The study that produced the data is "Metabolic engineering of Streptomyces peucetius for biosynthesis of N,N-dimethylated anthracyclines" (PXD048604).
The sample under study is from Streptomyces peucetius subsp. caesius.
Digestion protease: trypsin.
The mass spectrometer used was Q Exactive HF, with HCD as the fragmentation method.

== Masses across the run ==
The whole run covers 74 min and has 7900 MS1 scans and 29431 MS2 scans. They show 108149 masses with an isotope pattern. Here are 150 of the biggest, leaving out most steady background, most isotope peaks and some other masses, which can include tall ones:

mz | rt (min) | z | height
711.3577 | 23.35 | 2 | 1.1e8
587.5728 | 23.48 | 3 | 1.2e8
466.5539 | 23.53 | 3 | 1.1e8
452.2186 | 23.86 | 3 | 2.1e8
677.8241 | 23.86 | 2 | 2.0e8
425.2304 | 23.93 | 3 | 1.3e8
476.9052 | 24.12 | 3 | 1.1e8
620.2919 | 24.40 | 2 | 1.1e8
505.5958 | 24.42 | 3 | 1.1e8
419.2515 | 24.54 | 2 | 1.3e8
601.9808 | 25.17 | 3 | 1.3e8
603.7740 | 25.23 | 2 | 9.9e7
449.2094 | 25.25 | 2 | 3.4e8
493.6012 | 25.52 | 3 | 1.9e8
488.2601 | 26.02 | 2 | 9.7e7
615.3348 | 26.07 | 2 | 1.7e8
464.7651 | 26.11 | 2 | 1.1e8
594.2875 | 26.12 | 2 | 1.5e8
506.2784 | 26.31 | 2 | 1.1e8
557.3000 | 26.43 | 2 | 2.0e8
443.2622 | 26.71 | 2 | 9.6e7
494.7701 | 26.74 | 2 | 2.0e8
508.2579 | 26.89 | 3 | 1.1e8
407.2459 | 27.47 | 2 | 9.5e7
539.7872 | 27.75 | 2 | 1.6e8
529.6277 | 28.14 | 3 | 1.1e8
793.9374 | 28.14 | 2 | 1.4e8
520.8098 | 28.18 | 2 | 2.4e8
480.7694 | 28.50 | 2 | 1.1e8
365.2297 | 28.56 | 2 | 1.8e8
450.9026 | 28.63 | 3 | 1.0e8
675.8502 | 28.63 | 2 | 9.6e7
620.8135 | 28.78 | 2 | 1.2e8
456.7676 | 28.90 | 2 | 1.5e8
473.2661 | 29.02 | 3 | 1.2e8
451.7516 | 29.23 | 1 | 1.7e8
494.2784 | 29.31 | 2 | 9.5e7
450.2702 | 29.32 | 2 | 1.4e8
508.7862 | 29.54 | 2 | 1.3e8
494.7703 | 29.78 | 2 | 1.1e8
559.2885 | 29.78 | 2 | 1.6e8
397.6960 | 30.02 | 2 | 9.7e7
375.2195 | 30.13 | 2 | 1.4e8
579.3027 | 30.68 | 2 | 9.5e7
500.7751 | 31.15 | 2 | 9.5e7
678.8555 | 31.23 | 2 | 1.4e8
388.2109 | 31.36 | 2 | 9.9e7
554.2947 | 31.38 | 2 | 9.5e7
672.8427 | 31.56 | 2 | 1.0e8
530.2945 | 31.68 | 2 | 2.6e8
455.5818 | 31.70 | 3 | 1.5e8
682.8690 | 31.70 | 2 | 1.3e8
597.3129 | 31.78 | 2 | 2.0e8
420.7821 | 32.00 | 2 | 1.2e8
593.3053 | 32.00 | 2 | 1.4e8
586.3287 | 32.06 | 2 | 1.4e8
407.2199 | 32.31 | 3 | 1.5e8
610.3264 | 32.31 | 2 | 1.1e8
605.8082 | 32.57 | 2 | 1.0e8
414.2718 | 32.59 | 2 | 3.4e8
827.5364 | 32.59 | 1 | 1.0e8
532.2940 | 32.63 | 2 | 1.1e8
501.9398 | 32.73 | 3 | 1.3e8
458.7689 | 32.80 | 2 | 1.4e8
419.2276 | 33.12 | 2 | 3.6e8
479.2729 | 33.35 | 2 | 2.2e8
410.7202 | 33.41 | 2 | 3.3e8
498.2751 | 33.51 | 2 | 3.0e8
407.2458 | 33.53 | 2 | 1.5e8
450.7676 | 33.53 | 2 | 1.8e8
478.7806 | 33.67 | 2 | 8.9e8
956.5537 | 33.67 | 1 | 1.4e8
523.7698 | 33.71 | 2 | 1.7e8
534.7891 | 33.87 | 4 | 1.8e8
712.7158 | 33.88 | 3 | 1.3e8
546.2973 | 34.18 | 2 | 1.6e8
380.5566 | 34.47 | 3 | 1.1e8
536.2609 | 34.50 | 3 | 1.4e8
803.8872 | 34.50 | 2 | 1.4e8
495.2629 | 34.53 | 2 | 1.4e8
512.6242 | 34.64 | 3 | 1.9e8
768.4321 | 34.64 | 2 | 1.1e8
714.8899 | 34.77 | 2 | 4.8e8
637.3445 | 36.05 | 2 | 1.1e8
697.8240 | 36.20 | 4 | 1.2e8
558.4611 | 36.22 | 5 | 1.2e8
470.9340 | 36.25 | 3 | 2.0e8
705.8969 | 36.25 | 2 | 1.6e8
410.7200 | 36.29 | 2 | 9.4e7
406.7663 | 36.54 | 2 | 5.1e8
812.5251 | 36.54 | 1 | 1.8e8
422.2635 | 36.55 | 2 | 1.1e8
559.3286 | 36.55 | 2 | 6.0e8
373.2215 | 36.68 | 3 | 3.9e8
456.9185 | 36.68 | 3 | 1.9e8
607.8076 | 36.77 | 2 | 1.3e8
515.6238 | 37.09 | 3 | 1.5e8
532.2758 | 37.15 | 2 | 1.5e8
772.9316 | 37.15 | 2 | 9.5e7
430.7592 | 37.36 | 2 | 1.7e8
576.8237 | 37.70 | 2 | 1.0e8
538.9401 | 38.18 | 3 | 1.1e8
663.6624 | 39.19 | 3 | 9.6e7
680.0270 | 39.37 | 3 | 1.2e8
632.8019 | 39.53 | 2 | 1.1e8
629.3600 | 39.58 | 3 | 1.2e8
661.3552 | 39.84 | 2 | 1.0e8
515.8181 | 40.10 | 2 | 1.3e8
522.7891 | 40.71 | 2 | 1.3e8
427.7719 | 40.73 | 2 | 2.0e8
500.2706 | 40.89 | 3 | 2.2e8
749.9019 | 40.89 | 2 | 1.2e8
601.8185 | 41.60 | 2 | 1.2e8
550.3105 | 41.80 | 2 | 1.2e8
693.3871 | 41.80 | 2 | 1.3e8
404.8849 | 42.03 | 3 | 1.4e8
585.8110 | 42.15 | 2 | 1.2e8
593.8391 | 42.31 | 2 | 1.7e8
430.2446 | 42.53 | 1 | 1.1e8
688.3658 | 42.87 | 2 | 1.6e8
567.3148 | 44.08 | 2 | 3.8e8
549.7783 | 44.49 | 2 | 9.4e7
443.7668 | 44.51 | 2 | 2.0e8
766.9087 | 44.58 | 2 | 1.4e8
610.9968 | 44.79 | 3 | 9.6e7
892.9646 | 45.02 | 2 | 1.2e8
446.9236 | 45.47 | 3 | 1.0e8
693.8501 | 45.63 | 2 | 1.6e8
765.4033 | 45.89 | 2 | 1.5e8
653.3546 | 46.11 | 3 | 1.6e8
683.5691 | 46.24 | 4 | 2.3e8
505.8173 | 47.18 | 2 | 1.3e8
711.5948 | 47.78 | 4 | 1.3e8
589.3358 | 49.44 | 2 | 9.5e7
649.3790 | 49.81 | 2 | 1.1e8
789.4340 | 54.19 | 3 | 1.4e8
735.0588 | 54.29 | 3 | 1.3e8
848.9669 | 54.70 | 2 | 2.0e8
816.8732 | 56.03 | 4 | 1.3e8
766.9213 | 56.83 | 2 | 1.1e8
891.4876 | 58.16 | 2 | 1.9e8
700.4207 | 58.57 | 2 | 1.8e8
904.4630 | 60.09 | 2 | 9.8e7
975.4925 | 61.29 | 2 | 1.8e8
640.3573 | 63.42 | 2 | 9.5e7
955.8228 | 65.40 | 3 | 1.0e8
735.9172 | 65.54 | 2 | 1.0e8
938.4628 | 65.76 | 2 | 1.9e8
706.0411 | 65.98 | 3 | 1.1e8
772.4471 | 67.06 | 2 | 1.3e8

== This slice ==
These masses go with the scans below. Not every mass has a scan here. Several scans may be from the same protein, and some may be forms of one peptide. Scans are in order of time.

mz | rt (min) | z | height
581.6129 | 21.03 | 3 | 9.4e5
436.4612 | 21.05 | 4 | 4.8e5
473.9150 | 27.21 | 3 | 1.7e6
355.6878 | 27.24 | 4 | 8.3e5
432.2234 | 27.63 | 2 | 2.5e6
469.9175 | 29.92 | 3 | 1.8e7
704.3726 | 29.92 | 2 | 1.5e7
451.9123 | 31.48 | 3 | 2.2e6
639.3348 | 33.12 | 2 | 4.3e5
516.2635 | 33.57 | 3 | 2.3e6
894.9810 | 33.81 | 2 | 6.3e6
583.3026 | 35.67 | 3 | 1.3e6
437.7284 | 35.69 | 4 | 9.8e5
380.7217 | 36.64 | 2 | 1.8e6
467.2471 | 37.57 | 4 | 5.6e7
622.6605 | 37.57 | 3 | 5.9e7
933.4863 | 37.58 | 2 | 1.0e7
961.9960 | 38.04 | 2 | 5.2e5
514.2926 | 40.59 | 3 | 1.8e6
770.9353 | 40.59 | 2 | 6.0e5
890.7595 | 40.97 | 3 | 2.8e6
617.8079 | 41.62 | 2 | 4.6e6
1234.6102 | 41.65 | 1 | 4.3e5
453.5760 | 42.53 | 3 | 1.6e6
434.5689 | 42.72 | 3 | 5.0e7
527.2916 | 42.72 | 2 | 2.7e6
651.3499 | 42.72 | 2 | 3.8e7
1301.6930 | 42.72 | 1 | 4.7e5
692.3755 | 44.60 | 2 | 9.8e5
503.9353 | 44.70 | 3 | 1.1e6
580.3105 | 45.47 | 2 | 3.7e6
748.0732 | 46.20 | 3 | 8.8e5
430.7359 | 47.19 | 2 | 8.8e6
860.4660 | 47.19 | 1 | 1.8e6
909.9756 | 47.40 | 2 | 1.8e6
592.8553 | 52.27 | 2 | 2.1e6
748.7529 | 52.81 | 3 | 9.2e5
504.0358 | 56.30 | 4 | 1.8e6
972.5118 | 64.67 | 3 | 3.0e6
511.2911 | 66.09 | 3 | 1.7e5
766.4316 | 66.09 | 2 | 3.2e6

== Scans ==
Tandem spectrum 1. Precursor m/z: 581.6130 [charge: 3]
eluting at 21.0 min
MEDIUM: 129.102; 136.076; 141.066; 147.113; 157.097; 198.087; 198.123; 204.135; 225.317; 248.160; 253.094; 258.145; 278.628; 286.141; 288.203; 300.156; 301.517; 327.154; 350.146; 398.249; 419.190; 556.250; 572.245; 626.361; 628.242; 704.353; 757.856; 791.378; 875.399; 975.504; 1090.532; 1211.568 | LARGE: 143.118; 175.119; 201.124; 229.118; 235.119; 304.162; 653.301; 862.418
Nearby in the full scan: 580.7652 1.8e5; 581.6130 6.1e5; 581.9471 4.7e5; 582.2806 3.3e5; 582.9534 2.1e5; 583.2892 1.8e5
Labelled peaks:
175.119,y1 +R
304.162,y2 +E
419.190,y3 +D
556.250,y4 +H
278.628,y4 2+
653.301,y5 +P
327.154,y5 2+
757.856,y13 2+
229.118,b2 +DL
300.156,b3 +A
626.361,b6 +AVR
975.504,b9 +HPD
1090.532,b10 +D
201.124,a2
235.119,internal HP
253.094,internal HD
350.146,internal HPD
398.249,internal AAVR
Top hit: DLAAVRHPDDPHDER
How sure: 99%

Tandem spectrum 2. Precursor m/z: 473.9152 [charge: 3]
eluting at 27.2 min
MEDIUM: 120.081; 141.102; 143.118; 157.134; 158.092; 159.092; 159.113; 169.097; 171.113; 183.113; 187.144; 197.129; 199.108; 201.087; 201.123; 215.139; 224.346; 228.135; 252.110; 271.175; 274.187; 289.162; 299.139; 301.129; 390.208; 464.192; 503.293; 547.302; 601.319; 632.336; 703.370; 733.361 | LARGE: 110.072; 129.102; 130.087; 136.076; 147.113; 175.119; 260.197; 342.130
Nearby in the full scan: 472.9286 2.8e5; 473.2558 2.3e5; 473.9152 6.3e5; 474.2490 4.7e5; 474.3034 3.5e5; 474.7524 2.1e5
Labelled peaks:
147.113,y1 +K
260.197,y2 +L
601.319,y5 +PED
547.302,y9 2+
464.192,b3 +YYH
129.102,y1-H2O
130.087,y1-NH3
299.139,a2
342.130,internal PED
110.072,immonium H
136.076,immonium Y
Top hit: YYHNIKPEDLK
How sure: 50%
Alternatives: YYHNLKPEDLK (50%)
Mass alone cannot separate the I and L versions.
Another precursor seems to contribute: ELAELTNR (2+, m/z 473.25): y1 175.119, y2 289.162, y3 390.208, y4 503.293, y5 632.336, y6 703.370

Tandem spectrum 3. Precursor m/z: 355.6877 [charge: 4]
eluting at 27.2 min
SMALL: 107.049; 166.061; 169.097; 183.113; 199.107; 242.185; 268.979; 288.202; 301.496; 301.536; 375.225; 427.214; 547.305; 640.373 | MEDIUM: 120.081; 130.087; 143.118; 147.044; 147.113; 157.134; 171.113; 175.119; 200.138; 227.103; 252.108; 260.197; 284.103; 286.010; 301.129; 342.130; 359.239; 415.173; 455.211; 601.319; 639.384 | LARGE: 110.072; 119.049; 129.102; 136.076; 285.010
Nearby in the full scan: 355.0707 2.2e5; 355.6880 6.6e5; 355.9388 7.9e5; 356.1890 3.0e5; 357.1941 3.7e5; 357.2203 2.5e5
Labelled peaks:
147.113,y1 +K
260.197,y2 +L
375.225,y3 +D
601.319,y5 +PE
547.305,y9 2+
129.102,y1-H2O
130.087,y1-NH3
242.185,y2-H2O
342.130,internal PED
415.173,internal YHN
455.211,internal PEDL
110.072,immonium H
136.076,immonium Y
Top hit: YYHNIKPEDLK
How sure: 50%
Alternatives: YYHNLKPEDLK (50%)
Mass alone cannot separate the I and L versions.

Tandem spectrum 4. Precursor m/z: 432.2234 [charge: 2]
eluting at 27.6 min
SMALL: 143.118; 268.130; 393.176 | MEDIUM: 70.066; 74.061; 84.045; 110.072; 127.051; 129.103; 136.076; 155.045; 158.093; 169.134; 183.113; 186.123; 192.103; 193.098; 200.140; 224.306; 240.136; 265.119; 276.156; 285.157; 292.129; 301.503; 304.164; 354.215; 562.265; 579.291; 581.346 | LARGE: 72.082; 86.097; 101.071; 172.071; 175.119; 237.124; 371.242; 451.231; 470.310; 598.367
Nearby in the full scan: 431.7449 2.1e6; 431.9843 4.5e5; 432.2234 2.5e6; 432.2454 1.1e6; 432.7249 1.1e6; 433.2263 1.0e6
Labelled peaks:
175.119,y1 +R
304.164,y2 +E
451.231,y3 +F
579.291,y4 +Q
172.071,b2 +GN
285.157,b3 +L
158.093,y1-NH3
562.265,y4-NH3
155.045,b2-NH3
268.130,b3-NH3
84.045,immonium E-H2O
86.097,immonium L/I
101.071,immonium Q
Top hit: GNLQFER
How sure: 99%

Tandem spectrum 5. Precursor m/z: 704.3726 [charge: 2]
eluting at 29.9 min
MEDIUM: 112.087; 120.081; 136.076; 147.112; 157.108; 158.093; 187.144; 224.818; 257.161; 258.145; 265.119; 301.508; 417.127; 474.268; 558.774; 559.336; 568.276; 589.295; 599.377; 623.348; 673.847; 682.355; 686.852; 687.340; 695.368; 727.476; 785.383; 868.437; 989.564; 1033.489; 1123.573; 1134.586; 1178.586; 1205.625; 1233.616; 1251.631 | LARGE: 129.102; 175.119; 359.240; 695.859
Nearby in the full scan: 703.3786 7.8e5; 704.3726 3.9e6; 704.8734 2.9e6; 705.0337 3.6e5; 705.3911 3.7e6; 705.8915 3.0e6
Labelled peaks:
175.119,y1 +R
623.348,y5
1123.573,y11
1251.631,y12 +Q
785.383,b8
1033.489,b10 +TF
1233.616,b12 +TV
157.108,y1-H2O
158.093,y1-NH3
257.161,y2-NH3
868.437,b9-H2O
558.774,b11-H2O 2+
1205.625,a12
695.368,parent-H2O 2+
695.859,parent-NH3 2+
112.087,immonium R-NH3
120.081,immonium F
Top hit: RQGAGVSETFTVR
How sure: 90%

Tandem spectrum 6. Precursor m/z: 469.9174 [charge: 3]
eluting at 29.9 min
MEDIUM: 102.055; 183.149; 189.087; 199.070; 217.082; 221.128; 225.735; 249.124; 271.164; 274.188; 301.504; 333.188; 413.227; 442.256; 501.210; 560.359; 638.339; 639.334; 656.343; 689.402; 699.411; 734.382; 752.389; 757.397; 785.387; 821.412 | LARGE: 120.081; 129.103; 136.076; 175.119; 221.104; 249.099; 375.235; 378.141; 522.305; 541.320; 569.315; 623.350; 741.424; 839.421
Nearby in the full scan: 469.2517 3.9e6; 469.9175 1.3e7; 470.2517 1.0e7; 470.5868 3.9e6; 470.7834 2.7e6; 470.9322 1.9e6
Same neutral mass as scan 5, at another charge and at about the same time. The peaks in common include that scan's b8, y1 and y5.
Labelled peaks:
175.119,y1 +R
274.188,y2 +V
375.235,y3 +T
522.305,y4 +F
623.350,y5 +T
752.389,y6 +E
839.421,y7 +S
413.227,b4
569.315,b6 +GV
656.343,b7 +S
785.387,b8 +E
734.382,y6-H2O
821.412,y7-H2O
638.339,b7-H2O
541.320,a6
757.397,a8
189.087,internal SE-CO
199.070,internal SE-H2O
217.082,internal SE
221.128,internal TF-CO
249.124,internal TF
102.055,immonium E
120.081,immonium F
Top hit: RQGAGVSETFTVR
How sure: 99%

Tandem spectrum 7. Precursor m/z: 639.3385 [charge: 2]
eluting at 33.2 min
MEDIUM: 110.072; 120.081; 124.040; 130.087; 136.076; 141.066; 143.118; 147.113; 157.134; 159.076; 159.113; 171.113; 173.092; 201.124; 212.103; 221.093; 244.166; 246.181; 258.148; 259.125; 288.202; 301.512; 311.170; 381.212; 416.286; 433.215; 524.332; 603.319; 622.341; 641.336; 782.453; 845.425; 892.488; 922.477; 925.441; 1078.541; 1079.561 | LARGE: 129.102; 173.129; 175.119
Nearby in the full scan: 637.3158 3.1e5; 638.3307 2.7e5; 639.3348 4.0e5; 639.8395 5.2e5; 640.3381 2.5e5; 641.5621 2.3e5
Labelled peaks:
175.119,y1 +R
433.215,y4 +SGN
603.319,y6 +GI
845.425,y8 +NQ
221.093,b2 +YG
136.076,immonium Y
Top hit: YGVLNQGISGNR
How sure: 70%

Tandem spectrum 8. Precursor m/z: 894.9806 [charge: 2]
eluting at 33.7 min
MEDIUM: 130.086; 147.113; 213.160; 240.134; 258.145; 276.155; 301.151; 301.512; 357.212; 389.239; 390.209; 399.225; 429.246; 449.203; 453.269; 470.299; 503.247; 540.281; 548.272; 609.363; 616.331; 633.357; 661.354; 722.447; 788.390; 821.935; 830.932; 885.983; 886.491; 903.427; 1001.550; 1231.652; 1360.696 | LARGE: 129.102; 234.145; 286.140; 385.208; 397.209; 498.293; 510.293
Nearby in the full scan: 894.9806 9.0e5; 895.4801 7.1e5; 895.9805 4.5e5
Labelled peaks: nothing assigned
Top hit: unknown

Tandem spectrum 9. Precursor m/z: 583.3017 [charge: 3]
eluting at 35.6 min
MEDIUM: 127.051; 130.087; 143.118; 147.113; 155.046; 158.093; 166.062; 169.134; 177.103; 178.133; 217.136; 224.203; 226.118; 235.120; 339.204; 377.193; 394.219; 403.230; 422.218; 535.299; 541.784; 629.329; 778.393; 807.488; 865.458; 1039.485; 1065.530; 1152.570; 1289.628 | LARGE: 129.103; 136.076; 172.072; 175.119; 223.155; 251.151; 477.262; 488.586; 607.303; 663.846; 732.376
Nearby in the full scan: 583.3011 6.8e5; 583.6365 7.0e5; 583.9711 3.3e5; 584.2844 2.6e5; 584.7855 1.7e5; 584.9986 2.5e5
Labelled peaks:
175.119,y1 +R
403.230,y3 +LD
629.329,y5 +PE
477.262,y8 2+ +APR
541.784,y9 2+ +E
607.303,y10 2+ +M
663.846,y11 2+ +I
732.376,y12 2+ +H
488.586,y12 3+
172.072,b2 +GN
422.218,b4 +IH
535.299,b5 +I
158.093,y1-NH3
865.458,y7-NH3
1065.530,y9-NH3
155.046,b2-NH3
778.393,b14-H2O 2+
394.219,a4
223.155,internal IH-CO
251.151,internal IH
Top hit: GNIHIMEAPRPELDR
How sure: 99%

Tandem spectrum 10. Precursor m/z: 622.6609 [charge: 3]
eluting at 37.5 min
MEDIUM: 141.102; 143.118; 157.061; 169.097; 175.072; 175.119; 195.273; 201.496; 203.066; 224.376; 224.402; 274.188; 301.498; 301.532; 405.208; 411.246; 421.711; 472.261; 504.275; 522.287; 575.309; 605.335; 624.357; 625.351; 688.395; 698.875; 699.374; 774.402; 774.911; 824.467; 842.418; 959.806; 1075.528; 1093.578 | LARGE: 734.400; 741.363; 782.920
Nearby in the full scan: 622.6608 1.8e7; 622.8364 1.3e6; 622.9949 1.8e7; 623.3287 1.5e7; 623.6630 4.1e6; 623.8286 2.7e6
Labelled peaks:
175.119,y1 +R
274.188,y2 +V
411.246,y3 +H
624.357,y5 +NV
824.467,y7 +TV
1093.578,y10 +PGD
698.875,y12 2+ +FR
734.400,y13 2+ +A
782.920,y14 2+ +P
522.287,y14 3+
203.066,b2 +SD
774.402,y14-NH3 2+
175.072,a2
141.102,internal PA-CO
169.097,internal PA
699.374,y12 2+ iso1
Top hit: SDVPAFRPGDTVNVHVR
How sure: 99%

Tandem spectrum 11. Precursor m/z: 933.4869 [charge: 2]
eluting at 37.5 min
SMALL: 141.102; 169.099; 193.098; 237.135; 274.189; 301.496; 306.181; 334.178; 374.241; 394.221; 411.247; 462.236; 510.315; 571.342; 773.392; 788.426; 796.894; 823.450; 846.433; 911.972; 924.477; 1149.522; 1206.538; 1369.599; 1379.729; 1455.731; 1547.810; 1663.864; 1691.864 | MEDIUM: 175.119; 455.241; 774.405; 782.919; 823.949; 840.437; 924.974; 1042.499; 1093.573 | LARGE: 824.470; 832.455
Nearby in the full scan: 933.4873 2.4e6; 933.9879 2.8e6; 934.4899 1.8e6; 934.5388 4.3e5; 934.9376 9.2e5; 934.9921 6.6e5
The same neutral mass as scan 10, at another charge and at about the same time. The peaks in common include scan 10's y1, y2, y3, y7, y10 and y14 2+.
Labelled peaks:
175.119,y1 +R
274.189,y2 +V
411.247,y3 +H
510.315,y4 +V
824.470,y7 +TVN
1093.573,y10 +PGD
782.919,y14 2+
832.455,y15 2+ +V
773.392,b7
1042.499,b10 +PGD
1455.731,b14
796.894,b15 2+ +H
1691.864,b16 +V
846.433,b16 2+
394.221,y3-NH3
1379.729,y12-NH3
1547.810,y14-NH3
774.405,y14-NH3 2+
823.450,y15-H2O 2+
823.949,y15-NH3 2+
455.241,b9-H2O 2+
1663.864,a16
924.477,parent-H2O 2+
924.974,parent-NH3 2+
141.102,internal PA-CO
169.099,internal PA
237.135,internal VH
Top hit: SDVPAFRPGDTVNVHVR
How sure: 99%

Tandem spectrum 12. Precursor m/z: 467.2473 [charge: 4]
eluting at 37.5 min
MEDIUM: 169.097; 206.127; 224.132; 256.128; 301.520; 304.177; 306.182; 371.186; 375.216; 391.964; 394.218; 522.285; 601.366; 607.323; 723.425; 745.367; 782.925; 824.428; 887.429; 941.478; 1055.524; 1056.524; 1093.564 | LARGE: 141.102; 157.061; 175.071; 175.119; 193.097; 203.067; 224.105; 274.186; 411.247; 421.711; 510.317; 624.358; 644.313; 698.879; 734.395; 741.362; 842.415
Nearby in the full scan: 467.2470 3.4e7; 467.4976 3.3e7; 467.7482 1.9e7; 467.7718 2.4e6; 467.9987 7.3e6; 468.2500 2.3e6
Same neutral mass as scan 10, in a different charge state and at about the same time. Recurring here: scan 10's y2, y3, y5, y10, y12 2+, y13 2+, y14 2+ and y14 3+.
Labelled peaks:
175.119,y1 +R
274.186,y2 +V
411.247,y3 +H
206.127,y3 2+
510.317,y4 +V
624.358,y5 +N
723.425,y6 +V
1093.564,y10
698.879,y12 2+ +FR
734.395,y13 2+ +A
782.925,y14 2+ +P
522.285,y14 3+
391.964,y14 4+
203.067,b2 +SD
394.218,y3-NH3
607.323,y5-NH3
175.071,a2
141.102,internal PA-CO
169.097,internal PA
304.177,internal FR
375.216,internal AFR
Top hit: SDVPAFRPGDTVNVHVR
How sure: 99%

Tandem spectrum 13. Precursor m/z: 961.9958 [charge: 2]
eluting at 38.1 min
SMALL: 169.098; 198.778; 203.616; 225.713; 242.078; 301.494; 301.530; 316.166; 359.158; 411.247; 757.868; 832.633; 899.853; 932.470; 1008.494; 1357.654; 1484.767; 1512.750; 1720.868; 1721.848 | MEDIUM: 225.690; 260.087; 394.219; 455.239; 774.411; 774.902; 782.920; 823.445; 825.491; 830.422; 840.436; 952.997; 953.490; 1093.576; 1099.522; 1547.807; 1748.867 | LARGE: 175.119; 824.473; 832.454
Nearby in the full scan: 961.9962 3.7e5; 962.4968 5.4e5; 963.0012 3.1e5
Labelled peaks:
175.119,y1 +R
411.247,y3 +HV
824.473,y7
1093.576,y10 +PGD
782.920,y14 2+
832.454,y15 2+ +V
260.087,b2 +[+57.0215]-SD
359.158,b3 +V
830.422,b7
1099.522,b10 +PGD
1512.750,b14
1748.867,b16 +HV
394.219,y3-NH3
1547.807,y14-NH3
774.411,y14-NH3 2+
823.445,y15-H2O 2+
242.078,b2-H2O
455.239,b8-H2O 2+
1720.868,a16
952.997,parent-H2O 2+
953.490,parent-NH3 2+
169.098,internal PA
316.166,internal PAF
Top hit: [+57.0215]-SDVPAFRPGDTVNVHVR
How sure: 35%

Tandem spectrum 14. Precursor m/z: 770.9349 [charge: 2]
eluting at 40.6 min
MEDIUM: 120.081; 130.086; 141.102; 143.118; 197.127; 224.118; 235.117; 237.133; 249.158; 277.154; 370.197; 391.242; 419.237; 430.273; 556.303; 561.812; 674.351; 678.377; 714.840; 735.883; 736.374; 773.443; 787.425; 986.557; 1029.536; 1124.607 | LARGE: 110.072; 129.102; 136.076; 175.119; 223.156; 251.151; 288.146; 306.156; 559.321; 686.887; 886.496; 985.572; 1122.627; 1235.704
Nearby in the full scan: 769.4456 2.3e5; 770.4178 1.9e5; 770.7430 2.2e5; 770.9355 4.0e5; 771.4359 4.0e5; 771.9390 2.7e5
Labelled peaks:
175.119,y1 +R
430.273,y4 +AAL
559.321,y5 +E
674.351,y6 +D
787.425,y7 +L
886.496,y8 +V
985.572,y9 +V
1122.627,y10 +H
561.812,y10 2+
1235.704,y11 +L
686.887,y12 2+ +H
306.156,b3 +APH
419.237,b4 +L
556.303,b5 +H
678.377,y12-NH3 2+
288.146,b3-H2O
141.102,a2
391.242,a4
223.156,internal HL-CO
235.117,internal PH
237.133,internal HV
251.151,internal HL
110.072,immonium H
Top hit: APHLHVVLDEAALR
How sure: 99%

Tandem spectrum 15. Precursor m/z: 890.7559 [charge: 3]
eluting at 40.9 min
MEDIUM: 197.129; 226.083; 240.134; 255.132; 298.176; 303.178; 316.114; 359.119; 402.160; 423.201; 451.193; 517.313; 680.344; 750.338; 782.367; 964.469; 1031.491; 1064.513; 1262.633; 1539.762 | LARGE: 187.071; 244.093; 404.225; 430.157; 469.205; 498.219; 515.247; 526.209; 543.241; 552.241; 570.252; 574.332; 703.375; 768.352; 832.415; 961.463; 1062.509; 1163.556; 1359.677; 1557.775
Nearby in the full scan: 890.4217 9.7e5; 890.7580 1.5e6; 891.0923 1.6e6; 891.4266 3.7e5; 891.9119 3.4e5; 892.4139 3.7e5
Labelled peaks: nothing assigned
Top hit: no reliable match

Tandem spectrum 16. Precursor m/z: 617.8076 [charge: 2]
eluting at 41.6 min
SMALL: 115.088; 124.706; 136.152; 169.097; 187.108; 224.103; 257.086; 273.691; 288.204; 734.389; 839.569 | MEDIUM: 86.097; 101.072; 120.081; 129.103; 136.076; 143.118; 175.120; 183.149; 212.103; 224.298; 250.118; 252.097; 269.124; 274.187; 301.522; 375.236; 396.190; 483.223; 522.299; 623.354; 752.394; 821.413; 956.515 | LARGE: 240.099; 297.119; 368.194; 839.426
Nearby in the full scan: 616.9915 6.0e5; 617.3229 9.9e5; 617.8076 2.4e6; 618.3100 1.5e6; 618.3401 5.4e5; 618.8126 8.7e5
Compared with scan 6, the neutral mass is about 173.13 Da lighter. The peaks in common include scan 6's y1, y2, y3, y4, y5, y6 and y7. Moved by the same mass: scan 6's b4 to 240.099 (b3 here), b6 to 396.190 (b5 here), b7 to 483.223 (b6 here).
Labelled peaks:
175.120,y1 +R
274.187,y2 +V
375.236,y3 +T
522.299,y4 +F
623.354,y5 +T
752.394,y6 +E
839.426,y7 +S
240.099,b3 +[-17.0265]-QGA
297.119,b4 +G
396.190,b5 +V
483.223,b6 +S
734.389,y6-H2O
368.194,y6-NH3 2+
821.413,y7-H2O
212.103,a3
269.124,a4
169.097,internal VS-H2O
187.108,internal VS
101.072,immonium Q
120.081,immonium F
Top hit: [-17.0265]-QGAGVSETFTVR
How sure: 99%

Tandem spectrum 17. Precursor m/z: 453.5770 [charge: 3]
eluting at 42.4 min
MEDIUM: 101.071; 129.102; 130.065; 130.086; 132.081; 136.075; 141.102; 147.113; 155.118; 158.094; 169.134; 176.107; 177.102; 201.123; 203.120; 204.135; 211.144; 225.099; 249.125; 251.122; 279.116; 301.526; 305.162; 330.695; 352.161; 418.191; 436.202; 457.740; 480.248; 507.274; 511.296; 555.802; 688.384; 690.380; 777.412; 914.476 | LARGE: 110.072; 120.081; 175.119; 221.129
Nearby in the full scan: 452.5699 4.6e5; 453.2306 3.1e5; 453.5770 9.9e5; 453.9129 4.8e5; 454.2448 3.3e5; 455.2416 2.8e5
Labelled peaks:
147.113,y1 +K
480.248,y3 +FE[+57.0215]
690.380,y5 +PI
777.412,y6 +S
914.476,y7 +H
457.740,y7 2+
507.274,y8 2+ +V
555.802,y9 2+ +P
249.125,b2 +TF
129.102,y1-H2O
130.086,y1-NH3
221.129,a2
211.144,internal PI
225.099,internal HS
110.072,immonium H
120.081,immonium F
Top hit: TFPVHSPIFE[+57.0215]K
How sure: 70%

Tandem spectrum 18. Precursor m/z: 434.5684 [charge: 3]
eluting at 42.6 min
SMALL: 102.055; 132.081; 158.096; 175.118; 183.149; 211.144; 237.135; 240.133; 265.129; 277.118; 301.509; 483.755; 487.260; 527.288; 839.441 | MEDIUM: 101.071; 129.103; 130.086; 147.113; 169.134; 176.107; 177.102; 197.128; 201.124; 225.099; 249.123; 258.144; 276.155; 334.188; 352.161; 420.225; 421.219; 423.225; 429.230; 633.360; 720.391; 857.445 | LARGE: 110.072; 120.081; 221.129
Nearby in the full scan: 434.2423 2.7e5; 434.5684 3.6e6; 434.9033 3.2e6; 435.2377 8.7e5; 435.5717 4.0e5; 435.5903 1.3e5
Labelled peaks:
147.113,y1 +K
276.155,y2 +E
423.225,y3 +F
633.360,y5 +PI
720.391,y6 +S
857.445,y7 +H
429.230,y7 2+
527.288,y9 2+ +PV
249.123,b2 +TF
129.103,y1-H2O
130.086,y1-NH3
258.144,y2-H2O
839.441,y7-H2O
420.225,y7-H2O 2+
221.129,a2
169.134,internal PV-CO
183.149,internal PI-CO
197.128,internal PV
211.144,internal PI
225.099,internal HS
237.135,internal VH
277.118,internal FE
334.188,internal PVH
421.219,internal PVHS
102.055,immonium E
110.072,immonium H
120.081,immonium F
Top hit: TFPVHSPIFEK
How sure: 99%

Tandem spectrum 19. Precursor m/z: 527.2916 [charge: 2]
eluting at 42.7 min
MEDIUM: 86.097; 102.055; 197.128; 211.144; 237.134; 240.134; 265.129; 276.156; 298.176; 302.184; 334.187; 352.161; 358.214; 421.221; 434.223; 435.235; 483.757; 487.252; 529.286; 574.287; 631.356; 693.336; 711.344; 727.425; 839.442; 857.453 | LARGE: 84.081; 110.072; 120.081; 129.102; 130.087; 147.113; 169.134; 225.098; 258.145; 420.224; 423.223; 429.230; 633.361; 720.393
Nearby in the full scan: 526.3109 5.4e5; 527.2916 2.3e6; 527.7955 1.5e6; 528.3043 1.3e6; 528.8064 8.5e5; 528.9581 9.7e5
Against scan 18, this peptide measures about 248.11 Da lighter. The two peak together, so the shorter may have broken off the longer in the ion source. The peaks in common include that scan's y1, y2, y3, y5, y6, y7 and y7 2+.
Labelled peaks:
147.113,y1 +K
276.156,y2 +E
423.223,y3 +F
633.361,y5 +PI
720.393,y6 +S
857.453,y7 +H
429.230,y7 2+
197.128,b2 +PV
334.187,b3 +H
421.221,b4 +S
631.356,b6 +PI
129.102,y1-H2O
130.087,y1-NH3
258.145,y2-H2O
839.442,y7-H2O
420.224,y7-H2O 2+
169.134,a2
211.144,internal PI
225.098,internal HS
237.134,internal VH
298.176,internal SPI
358.214,internal PIF
435.235,internal HSPI
487.252,internal PIFE
84.081,immonium K-NH3
86.097,immonium L/I
102.055,immonium E
110.072,immonium H
120.081,immonium F
Top hit: PVHSPIFEK
How sure: 99%

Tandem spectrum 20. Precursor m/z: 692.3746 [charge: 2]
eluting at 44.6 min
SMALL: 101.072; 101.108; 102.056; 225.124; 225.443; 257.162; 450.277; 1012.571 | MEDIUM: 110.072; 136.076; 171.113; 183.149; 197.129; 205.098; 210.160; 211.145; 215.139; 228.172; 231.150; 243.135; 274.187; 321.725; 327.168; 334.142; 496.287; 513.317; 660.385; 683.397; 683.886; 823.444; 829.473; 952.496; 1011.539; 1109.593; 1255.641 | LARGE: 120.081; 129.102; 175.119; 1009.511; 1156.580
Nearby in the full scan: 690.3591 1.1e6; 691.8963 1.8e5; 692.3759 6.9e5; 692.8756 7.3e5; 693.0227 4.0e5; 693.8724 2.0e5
Labelled peaks:
175.119,y1 +R
274.187,y2 +V
513.317,y5 +PAA
660.385,y6 +F
823.444,y7 +Y
952.496,y8 +E
1009.511,y9 +G
1156.580,y10 +F
1255.641,y11 +V
228.172,b2 +KV
257.162,y2-NH3
496.287,y5-NH3
210.160,b2-H2O
211.145,b2-NH3
101.108,a1
171.113,internal AV
205.098,internal FG
334.142,internal FGE
102.056,immonium E
120.081,immonium F
136.076,immonium Y
Top hit: KVFGEYFPAAVR
How sure: 99%

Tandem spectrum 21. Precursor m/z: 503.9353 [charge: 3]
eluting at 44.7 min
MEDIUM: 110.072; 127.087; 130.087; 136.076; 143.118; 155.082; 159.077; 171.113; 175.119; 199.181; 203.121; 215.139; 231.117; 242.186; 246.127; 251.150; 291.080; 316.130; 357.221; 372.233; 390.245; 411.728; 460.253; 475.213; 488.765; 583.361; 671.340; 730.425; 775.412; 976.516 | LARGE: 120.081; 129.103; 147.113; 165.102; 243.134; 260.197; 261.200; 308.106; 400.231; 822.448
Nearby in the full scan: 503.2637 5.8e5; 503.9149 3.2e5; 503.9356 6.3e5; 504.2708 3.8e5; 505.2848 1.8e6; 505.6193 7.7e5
Labelled peaks:
147.113,y1 +K
822.448,y7
411.728,y7 2+
460.253,y8 2+ +P
976.516,y9 +G
488.765,y9 2+
308.106,b2 +FC[+57.0215]
129.103,y1-H2O
130.087,y1-NH3
110.072,immonium H
120.081,immonium F
Top hit: FC[+57.0215]LLGPPQAHIEK
How sure: 90%

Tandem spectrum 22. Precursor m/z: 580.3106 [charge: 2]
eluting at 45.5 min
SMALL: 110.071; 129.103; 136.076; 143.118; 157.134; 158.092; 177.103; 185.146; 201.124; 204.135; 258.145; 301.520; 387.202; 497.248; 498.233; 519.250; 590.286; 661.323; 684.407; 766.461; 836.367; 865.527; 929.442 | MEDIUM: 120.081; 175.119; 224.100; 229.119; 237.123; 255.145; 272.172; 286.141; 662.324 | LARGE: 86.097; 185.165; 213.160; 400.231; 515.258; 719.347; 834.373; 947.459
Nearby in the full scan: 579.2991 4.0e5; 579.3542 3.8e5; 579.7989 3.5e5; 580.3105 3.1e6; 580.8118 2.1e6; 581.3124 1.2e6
Labelled peaks:
175.119,y1 +R
272.172,y2 +P
400.231,y4 +GA
515.258,y5 +N[+0.9840]
662.324,y6 +F
719.347,y7 +G
834.373,y8 +D
947.459,y9 +L
213.160,b2 +LV
158.092,y1-NH3
255.145,y2-NH3
498.233,y5-NH3
929.442,y9-H2O
185.165,a2
201.124,internal LD-CO
229.119,internal LD
286.141,internal LDG
86.097,immonium L/I
120.081,immonium F
Top hit: LVLDGFN[+0.9840]GAPR
How sure: 99%

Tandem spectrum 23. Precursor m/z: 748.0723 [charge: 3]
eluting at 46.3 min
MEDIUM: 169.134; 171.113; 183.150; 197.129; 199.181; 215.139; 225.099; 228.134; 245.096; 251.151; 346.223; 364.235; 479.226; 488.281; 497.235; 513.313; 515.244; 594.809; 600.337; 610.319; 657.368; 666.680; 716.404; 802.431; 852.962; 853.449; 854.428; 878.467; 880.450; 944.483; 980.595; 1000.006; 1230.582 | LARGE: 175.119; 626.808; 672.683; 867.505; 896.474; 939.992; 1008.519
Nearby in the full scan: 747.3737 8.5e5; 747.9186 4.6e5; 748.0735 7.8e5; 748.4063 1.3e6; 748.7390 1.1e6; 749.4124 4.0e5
Labelled peaks:
175.119,y1 +R
488.281,y4 +LAE
716.404,y6 +VE
944.483,y8 +PM
802.431,y13 2+
852.962,y14 2+ +T
896.474,y15 2+ +S
939.992,y16 2+ +S
1008.519,y17 2+ +H
672.683,y17 3+
364.235,b3 +IIH
1000.006,y17-NH3 2+
346.223,b3-H2O
199.181,a2
197.129,internal TL-H2O
215.139,internal TL
225.099,internal HS
228.134,internal LN
251.151,internal IH
Top hit: IIHSSTLYLNRPMVELAER
How sure: 99%

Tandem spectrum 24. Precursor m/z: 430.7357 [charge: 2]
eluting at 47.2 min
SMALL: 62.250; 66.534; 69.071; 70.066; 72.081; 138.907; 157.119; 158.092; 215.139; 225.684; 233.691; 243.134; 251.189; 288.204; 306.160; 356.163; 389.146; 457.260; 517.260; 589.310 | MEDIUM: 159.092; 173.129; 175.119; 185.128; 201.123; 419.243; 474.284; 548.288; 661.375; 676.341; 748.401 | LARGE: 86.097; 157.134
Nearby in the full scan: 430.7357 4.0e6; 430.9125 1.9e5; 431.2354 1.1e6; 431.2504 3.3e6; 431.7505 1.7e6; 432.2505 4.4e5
Labelled peaks:
175.119,y1 +R
288.204,y2 +L
474.284,y3 +W
589.310,y4 +D
676.341,y5 +S
185.128,b2 +AI
158.092,y1-NH3
457.260,y3-NH3
157.134,a2
173.129,internal IS-CO
201.123,internal IS
389.146,internal SDW
86.097,immonium L/I
159.092,immonium W
Top hit: AISDWLR
How sure: 99%

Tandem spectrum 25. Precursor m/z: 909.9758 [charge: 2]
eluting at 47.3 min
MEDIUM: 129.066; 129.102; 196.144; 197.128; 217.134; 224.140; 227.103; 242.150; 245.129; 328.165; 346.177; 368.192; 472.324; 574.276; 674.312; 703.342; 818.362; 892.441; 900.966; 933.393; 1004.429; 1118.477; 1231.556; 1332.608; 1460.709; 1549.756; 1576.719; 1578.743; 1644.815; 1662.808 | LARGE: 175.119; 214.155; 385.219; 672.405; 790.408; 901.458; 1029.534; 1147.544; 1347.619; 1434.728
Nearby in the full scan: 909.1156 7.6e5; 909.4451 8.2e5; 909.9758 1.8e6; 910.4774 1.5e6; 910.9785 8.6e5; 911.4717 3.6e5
Labelled peaks:
175.119,y1 +R
472.324,y4 +LLA
672.405,y6 +AE
1029.534,y10
1434.728,y13 +LYE
1549.756,y14 +D
1662.808,y15 +I
385.219,b3 +RID
790.408,b6 +LYE
1147.544,b10
574.276,b10 2+
1347.619,b12 +AE
674.312,b12 2+
1460.709,b13 +L
1644.815,b15 +LA
368.192,b3-NH3
900.966,parent-H2O 2+
129.066,internal GA
Top hit: RIDLYEGANDAELLAR
How sure: 99%
Another precursor seems to contribute: QIPFTINADDGVNEER (2+, m/z 909.44): b2 242.150, y6 703.342, y7 818.362, y8 933.393, y9 1004.429, y10 1118.477, y11 1231.556, y12 1332.608, y14 1576.719

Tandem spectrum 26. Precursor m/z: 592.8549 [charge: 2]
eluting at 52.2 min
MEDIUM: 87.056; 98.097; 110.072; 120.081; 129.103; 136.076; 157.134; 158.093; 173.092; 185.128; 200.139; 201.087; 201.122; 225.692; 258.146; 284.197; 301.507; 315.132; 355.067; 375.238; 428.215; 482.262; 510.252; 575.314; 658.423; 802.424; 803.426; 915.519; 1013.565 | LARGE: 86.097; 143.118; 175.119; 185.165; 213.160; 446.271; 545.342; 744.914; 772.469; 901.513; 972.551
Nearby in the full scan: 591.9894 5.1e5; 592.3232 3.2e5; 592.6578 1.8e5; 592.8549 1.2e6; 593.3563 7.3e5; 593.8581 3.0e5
Labelled peaks:
175.119,y1 +R
375.238,y3 +SL
446.271,y4 +A
545.342,y5 +V
658.423,y6 +I
772.469,y7 +N
901.513,y8 +E
972.551,y9 +A
213.160,b2 +VL
284.197,b3 +A
158.093,y1-NH3
510.252,b5-NH3
185.165,a2
157.134,internal LA-CO
173.092,internal AE-CO
185.128,internal LA
201.087,internal AE
201.122,internal SL
258.146,internal VAS
315.132,internal AEN
428.215,internal LAEN
86.097,immonium L/I
87.056,immonium N
Top hit: VLAENIVASLR
How sure: 99%

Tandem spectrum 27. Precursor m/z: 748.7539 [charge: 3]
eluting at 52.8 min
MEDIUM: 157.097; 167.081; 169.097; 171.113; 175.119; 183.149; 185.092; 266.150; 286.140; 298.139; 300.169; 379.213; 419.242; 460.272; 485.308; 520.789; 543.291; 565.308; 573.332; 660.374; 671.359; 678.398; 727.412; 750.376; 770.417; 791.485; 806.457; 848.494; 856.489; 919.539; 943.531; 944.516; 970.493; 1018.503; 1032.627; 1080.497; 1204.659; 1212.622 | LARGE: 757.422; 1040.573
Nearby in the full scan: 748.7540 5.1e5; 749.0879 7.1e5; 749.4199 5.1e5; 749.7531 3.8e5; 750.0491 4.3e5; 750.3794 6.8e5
Labelled peaks:
175.119,y1 +R
573.332,y5
660.374,y6 +S
757.422,y7 +P
379.213,y7 2+
856.489,y8 +V
943.531,y9 +S
1040.573,y10 +P
520.789,y10 2+
1212.622,y12 +GD
565.308,b5
678.398,b6 +L
791.485,b7 +L
848.494,b8 +G
919.539,b9 +A
460.272,b9 2+
1032.627,b10 +I
1204.659,b12 +GD
157.097,internal GV
167.081,internal PS-H2O
171.113,internal LG
185.092,internal PS
286.140,internal IGD
Top hit: KHDAILLGAIGDPSVPSGVLER
How sure: 99%

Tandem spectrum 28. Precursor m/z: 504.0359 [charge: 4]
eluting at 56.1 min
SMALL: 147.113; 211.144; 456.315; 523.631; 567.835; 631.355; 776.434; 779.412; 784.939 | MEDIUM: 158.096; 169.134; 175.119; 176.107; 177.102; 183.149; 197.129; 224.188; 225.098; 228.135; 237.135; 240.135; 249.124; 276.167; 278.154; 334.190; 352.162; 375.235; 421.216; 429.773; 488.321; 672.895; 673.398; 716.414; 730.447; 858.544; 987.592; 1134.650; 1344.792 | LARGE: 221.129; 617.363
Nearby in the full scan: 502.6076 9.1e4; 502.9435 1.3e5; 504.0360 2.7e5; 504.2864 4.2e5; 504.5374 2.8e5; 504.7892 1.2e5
Relative to scan 18, this peptide measures about 711.43 Da heavier. Shared peaks include that scan's b2. Moved by the same mass, divided by the ion's charge: scan 18's y1 to 858.544 (y7 here), y2 to 987.592 (y8 here), y3 to 1134.650 (y9 here), y5 to 1344.792 (y11 here), y7 2+ to 784.939 (y13 2+ here).
Labelled peaks:
175.119,y1 +R
276.167,y2 +T
375.235,y3 +V
488.321,y4 +L
617.363,y5 +E
730.447,y6 +I
858.544,y7 +K
429.773,y7 2+
987.592,y8 +E
1134.650,y9 +F
567.835,y9 2+
1344.792,y11 +PI
672.895,y11 2+
716.414,y12 2+ +S
784.939,y13 2+ +H
523.631,y13 3+
249.124,b2 +TF
776.434,y13-NH3 2+
221.129,a2
169.134,internal PV-CO
183.149,internal PI-CO
197.129,internal PV
211.144,internal PI
225.098,internal HS
237.135,internal VH
334.190,internal PVH
631.355,internal PVHSPI
673.398,y11 2+ iso1
Top hit: TFPVHSPIFEKIELVTR
How sure: 99%

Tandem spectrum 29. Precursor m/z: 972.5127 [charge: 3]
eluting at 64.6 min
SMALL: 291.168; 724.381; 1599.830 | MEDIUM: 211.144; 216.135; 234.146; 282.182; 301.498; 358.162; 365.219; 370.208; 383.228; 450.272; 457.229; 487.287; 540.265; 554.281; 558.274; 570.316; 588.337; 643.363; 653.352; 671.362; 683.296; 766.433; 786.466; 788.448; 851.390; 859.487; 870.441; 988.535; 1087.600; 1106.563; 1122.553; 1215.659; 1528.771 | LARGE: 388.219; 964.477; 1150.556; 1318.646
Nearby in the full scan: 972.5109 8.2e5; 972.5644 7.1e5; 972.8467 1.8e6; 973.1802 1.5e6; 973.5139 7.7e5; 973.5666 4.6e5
Labelled peaks:
234.146,y2 +SK
291.168,y3 +G
388.219,y4 +P
487.287,y5 +V
588.337,y6 +T
788.448,y8 +TV
859.487,y9 +A
988.535,y10 +E
1087.600,y11 +V
1215.659,y13 +GA
683.296,b6
851.390,b8 +PA
964.477,b9 +L
1150.556,b10 +W
1318.646,b12 +PA
1528.771,b14 +PL
1599.830,b15 +A
216.135,y2-H2O
370.208,y4-H2O
870.441,b17-H2O 2+
1122.553,a10
211.144,internal PL
282.182,internal PAL
383.228,internal PLAT
450.272,internal PAPLA
Top hit: [+42.0106]-TESSVHPALWPAPLATGAVEATVTVPGSK
How sure: 99%

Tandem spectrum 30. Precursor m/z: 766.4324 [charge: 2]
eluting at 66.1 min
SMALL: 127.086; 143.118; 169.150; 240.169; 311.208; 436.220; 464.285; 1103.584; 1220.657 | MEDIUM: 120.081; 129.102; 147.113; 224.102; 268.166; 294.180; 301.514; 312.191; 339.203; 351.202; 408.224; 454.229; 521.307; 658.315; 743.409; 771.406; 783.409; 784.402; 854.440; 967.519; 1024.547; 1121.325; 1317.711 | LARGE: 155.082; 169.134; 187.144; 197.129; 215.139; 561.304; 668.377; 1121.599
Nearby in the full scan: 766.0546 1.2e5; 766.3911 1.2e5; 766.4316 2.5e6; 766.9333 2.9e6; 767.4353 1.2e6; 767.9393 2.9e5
Labelled peaks:
147.113,y1 +K
294.180,y2 +F
351.202,y3 +G
464.285,y4 +I
521.307,y5 +G
668.377,y6 +F
783.409,y7 +D
854.440,y8 +A
967.519,y9 +L
1024.547,y10 +G
1121.599,y11 +P
561.304,y11 2+
1220.657,y12 +V
1317.711,y13 +P
215.139,b2 +TL
312.191,b3 +P
129.102,y1-H2O
1103.584,y11-H2O
197.129,b2-H2O
187.144,a2
127.086,internal PG-CO
155.082,internal PG
268.166,internal PGL
339.203,internal PGLA
454.229,internal PGLAD
120.081,immonium F
Top hit: TLPVPGLADFGIGFK
How sure: 99%

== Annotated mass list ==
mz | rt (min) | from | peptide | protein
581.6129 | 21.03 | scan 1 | DLAAVRHPDDPHDER | -
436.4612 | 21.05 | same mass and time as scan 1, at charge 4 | DLAAVRHPDDPHDER | -
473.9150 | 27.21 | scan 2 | YYHNIKPEDLK (I or L uncertain) | NAD(P)/FAD-dependent oxidoreductase (A0ABY6IB34)
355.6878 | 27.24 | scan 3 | YYHNIKPEDLK (I or L uncertain) | NAD(P)/FAD-dependent oxidoreductase (A0ABY6IB34)
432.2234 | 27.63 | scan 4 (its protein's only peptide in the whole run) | GNLQFER | AIM24 family protein (A0ABY6IDQ6) (rests on one peptide)
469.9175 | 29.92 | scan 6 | RQGAGVSETFTVR | rplS
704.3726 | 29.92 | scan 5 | RQGAGVSETFTVR | rplS
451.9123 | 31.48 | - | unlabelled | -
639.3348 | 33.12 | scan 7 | YGVLNQGISGNR (uncertain) | -
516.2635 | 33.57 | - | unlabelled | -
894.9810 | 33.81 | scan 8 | unlabelled | -
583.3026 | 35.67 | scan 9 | GNIHIMEAPRPELDR | -
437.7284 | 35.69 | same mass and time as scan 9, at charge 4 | GNIHIMEAPRPELDR | -
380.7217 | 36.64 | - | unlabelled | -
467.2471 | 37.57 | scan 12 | SDVPAFRPGDTVNVHVR | rplS
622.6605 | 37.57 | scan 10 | SDVPAFRPGDTVNVHVR | rplS
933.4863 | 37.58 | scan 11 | SDVPAFRPGDTVNVHVR | rplS
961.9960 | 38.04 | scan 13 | [+57.0215]-SDVPAFRPGDTVNVHVR (only a guess) | rplS, if the peptide is right
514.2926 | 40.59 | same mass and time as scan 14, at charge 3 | APHLHVVLDEAALR | -
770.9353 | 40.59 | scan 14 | APHLHVVLDEAALR | -
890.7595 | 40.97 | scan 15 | unlabelled | -
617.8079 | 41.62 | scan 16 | [-17.0265]-QGAGVSETFTVR | rplS
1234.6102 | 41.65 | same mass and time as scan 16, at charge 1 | [-17.0265]-QGAGVSETFTVR | rplS
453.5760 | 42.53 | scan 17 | TFPVHSPIFE[+57.0215]K (uncertain) | rplS, if the peptide is right
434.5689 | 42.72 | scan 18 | TFPVHSPIFEK | rplS
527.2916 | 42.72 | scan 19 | PVHSPIFEK | rplS
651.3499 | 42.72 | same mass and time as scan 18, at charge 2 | TFPVHSPIFEK | rplS
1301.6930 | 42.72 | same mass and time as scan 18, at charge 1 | TFPVHSPIFEK | rplS
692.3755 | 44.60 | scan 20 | KVFGEYFPAAVR | -
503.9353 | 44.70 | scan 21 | FC[+57.0215]LLGPPQAHIEK | -
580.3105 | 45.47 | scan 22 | LVLDGFN[+0.9840]GAPR | -
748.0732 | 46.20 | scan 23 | IIHSSTLYLNRPMVELAER | alanine--glyoxylate transaminase (A0ABY6IHV4)
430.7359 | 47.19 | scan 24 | AISDWLR | -
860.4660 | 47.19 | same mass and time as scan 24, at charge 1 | AISDWLR | -
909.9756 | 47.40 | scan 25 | RIDLYEGANDAELLAR | -
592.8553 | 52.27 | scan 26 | VLAENIVASLR | NAD(P)/FAD-dependent oxidoreductase (A0ABY6IB34)
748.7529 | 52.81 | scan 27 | KHDAILLGAIGDPSVPSGVLER | -
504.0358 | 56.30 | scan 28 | TFPVHSPIFEKIELVTR | rplS
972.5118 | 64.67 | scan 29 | [+42.0106]-TESSVHPALWPAPLATGAVEATVTVPGSK | -
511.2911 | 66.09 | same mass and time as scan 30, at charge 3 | TLPVPGLADFGIGFK | NAD(P)/FAD-dependent oxidoreductase (A0ABY6IB34)
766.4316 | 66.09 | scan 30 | TLPVPGLADFGIGFK | NAD(P)/FAD-dependent oxidoreductase (A0ABY6IB34)

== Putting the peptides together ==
- Scans 2, 3, 26 and 30: 3 peptides of NAD(P)/FAD-dependent oxidoreductase (OGH68_17245, A0ABY6IB34). These scans cover residues 139-153, 213-223 and 356-366 of its 495 residues.
- Scans 5, 6, 10, 11, 12, 16, 18, 19 and 28: 6 peptides of Large ribosomal subunit protein bL19 (rplS, A0ABY6ICF9). These scans cover residues 15-31, 50-62 and 73-89 of its 116 residues. Scans 13 and 17 may belong here too.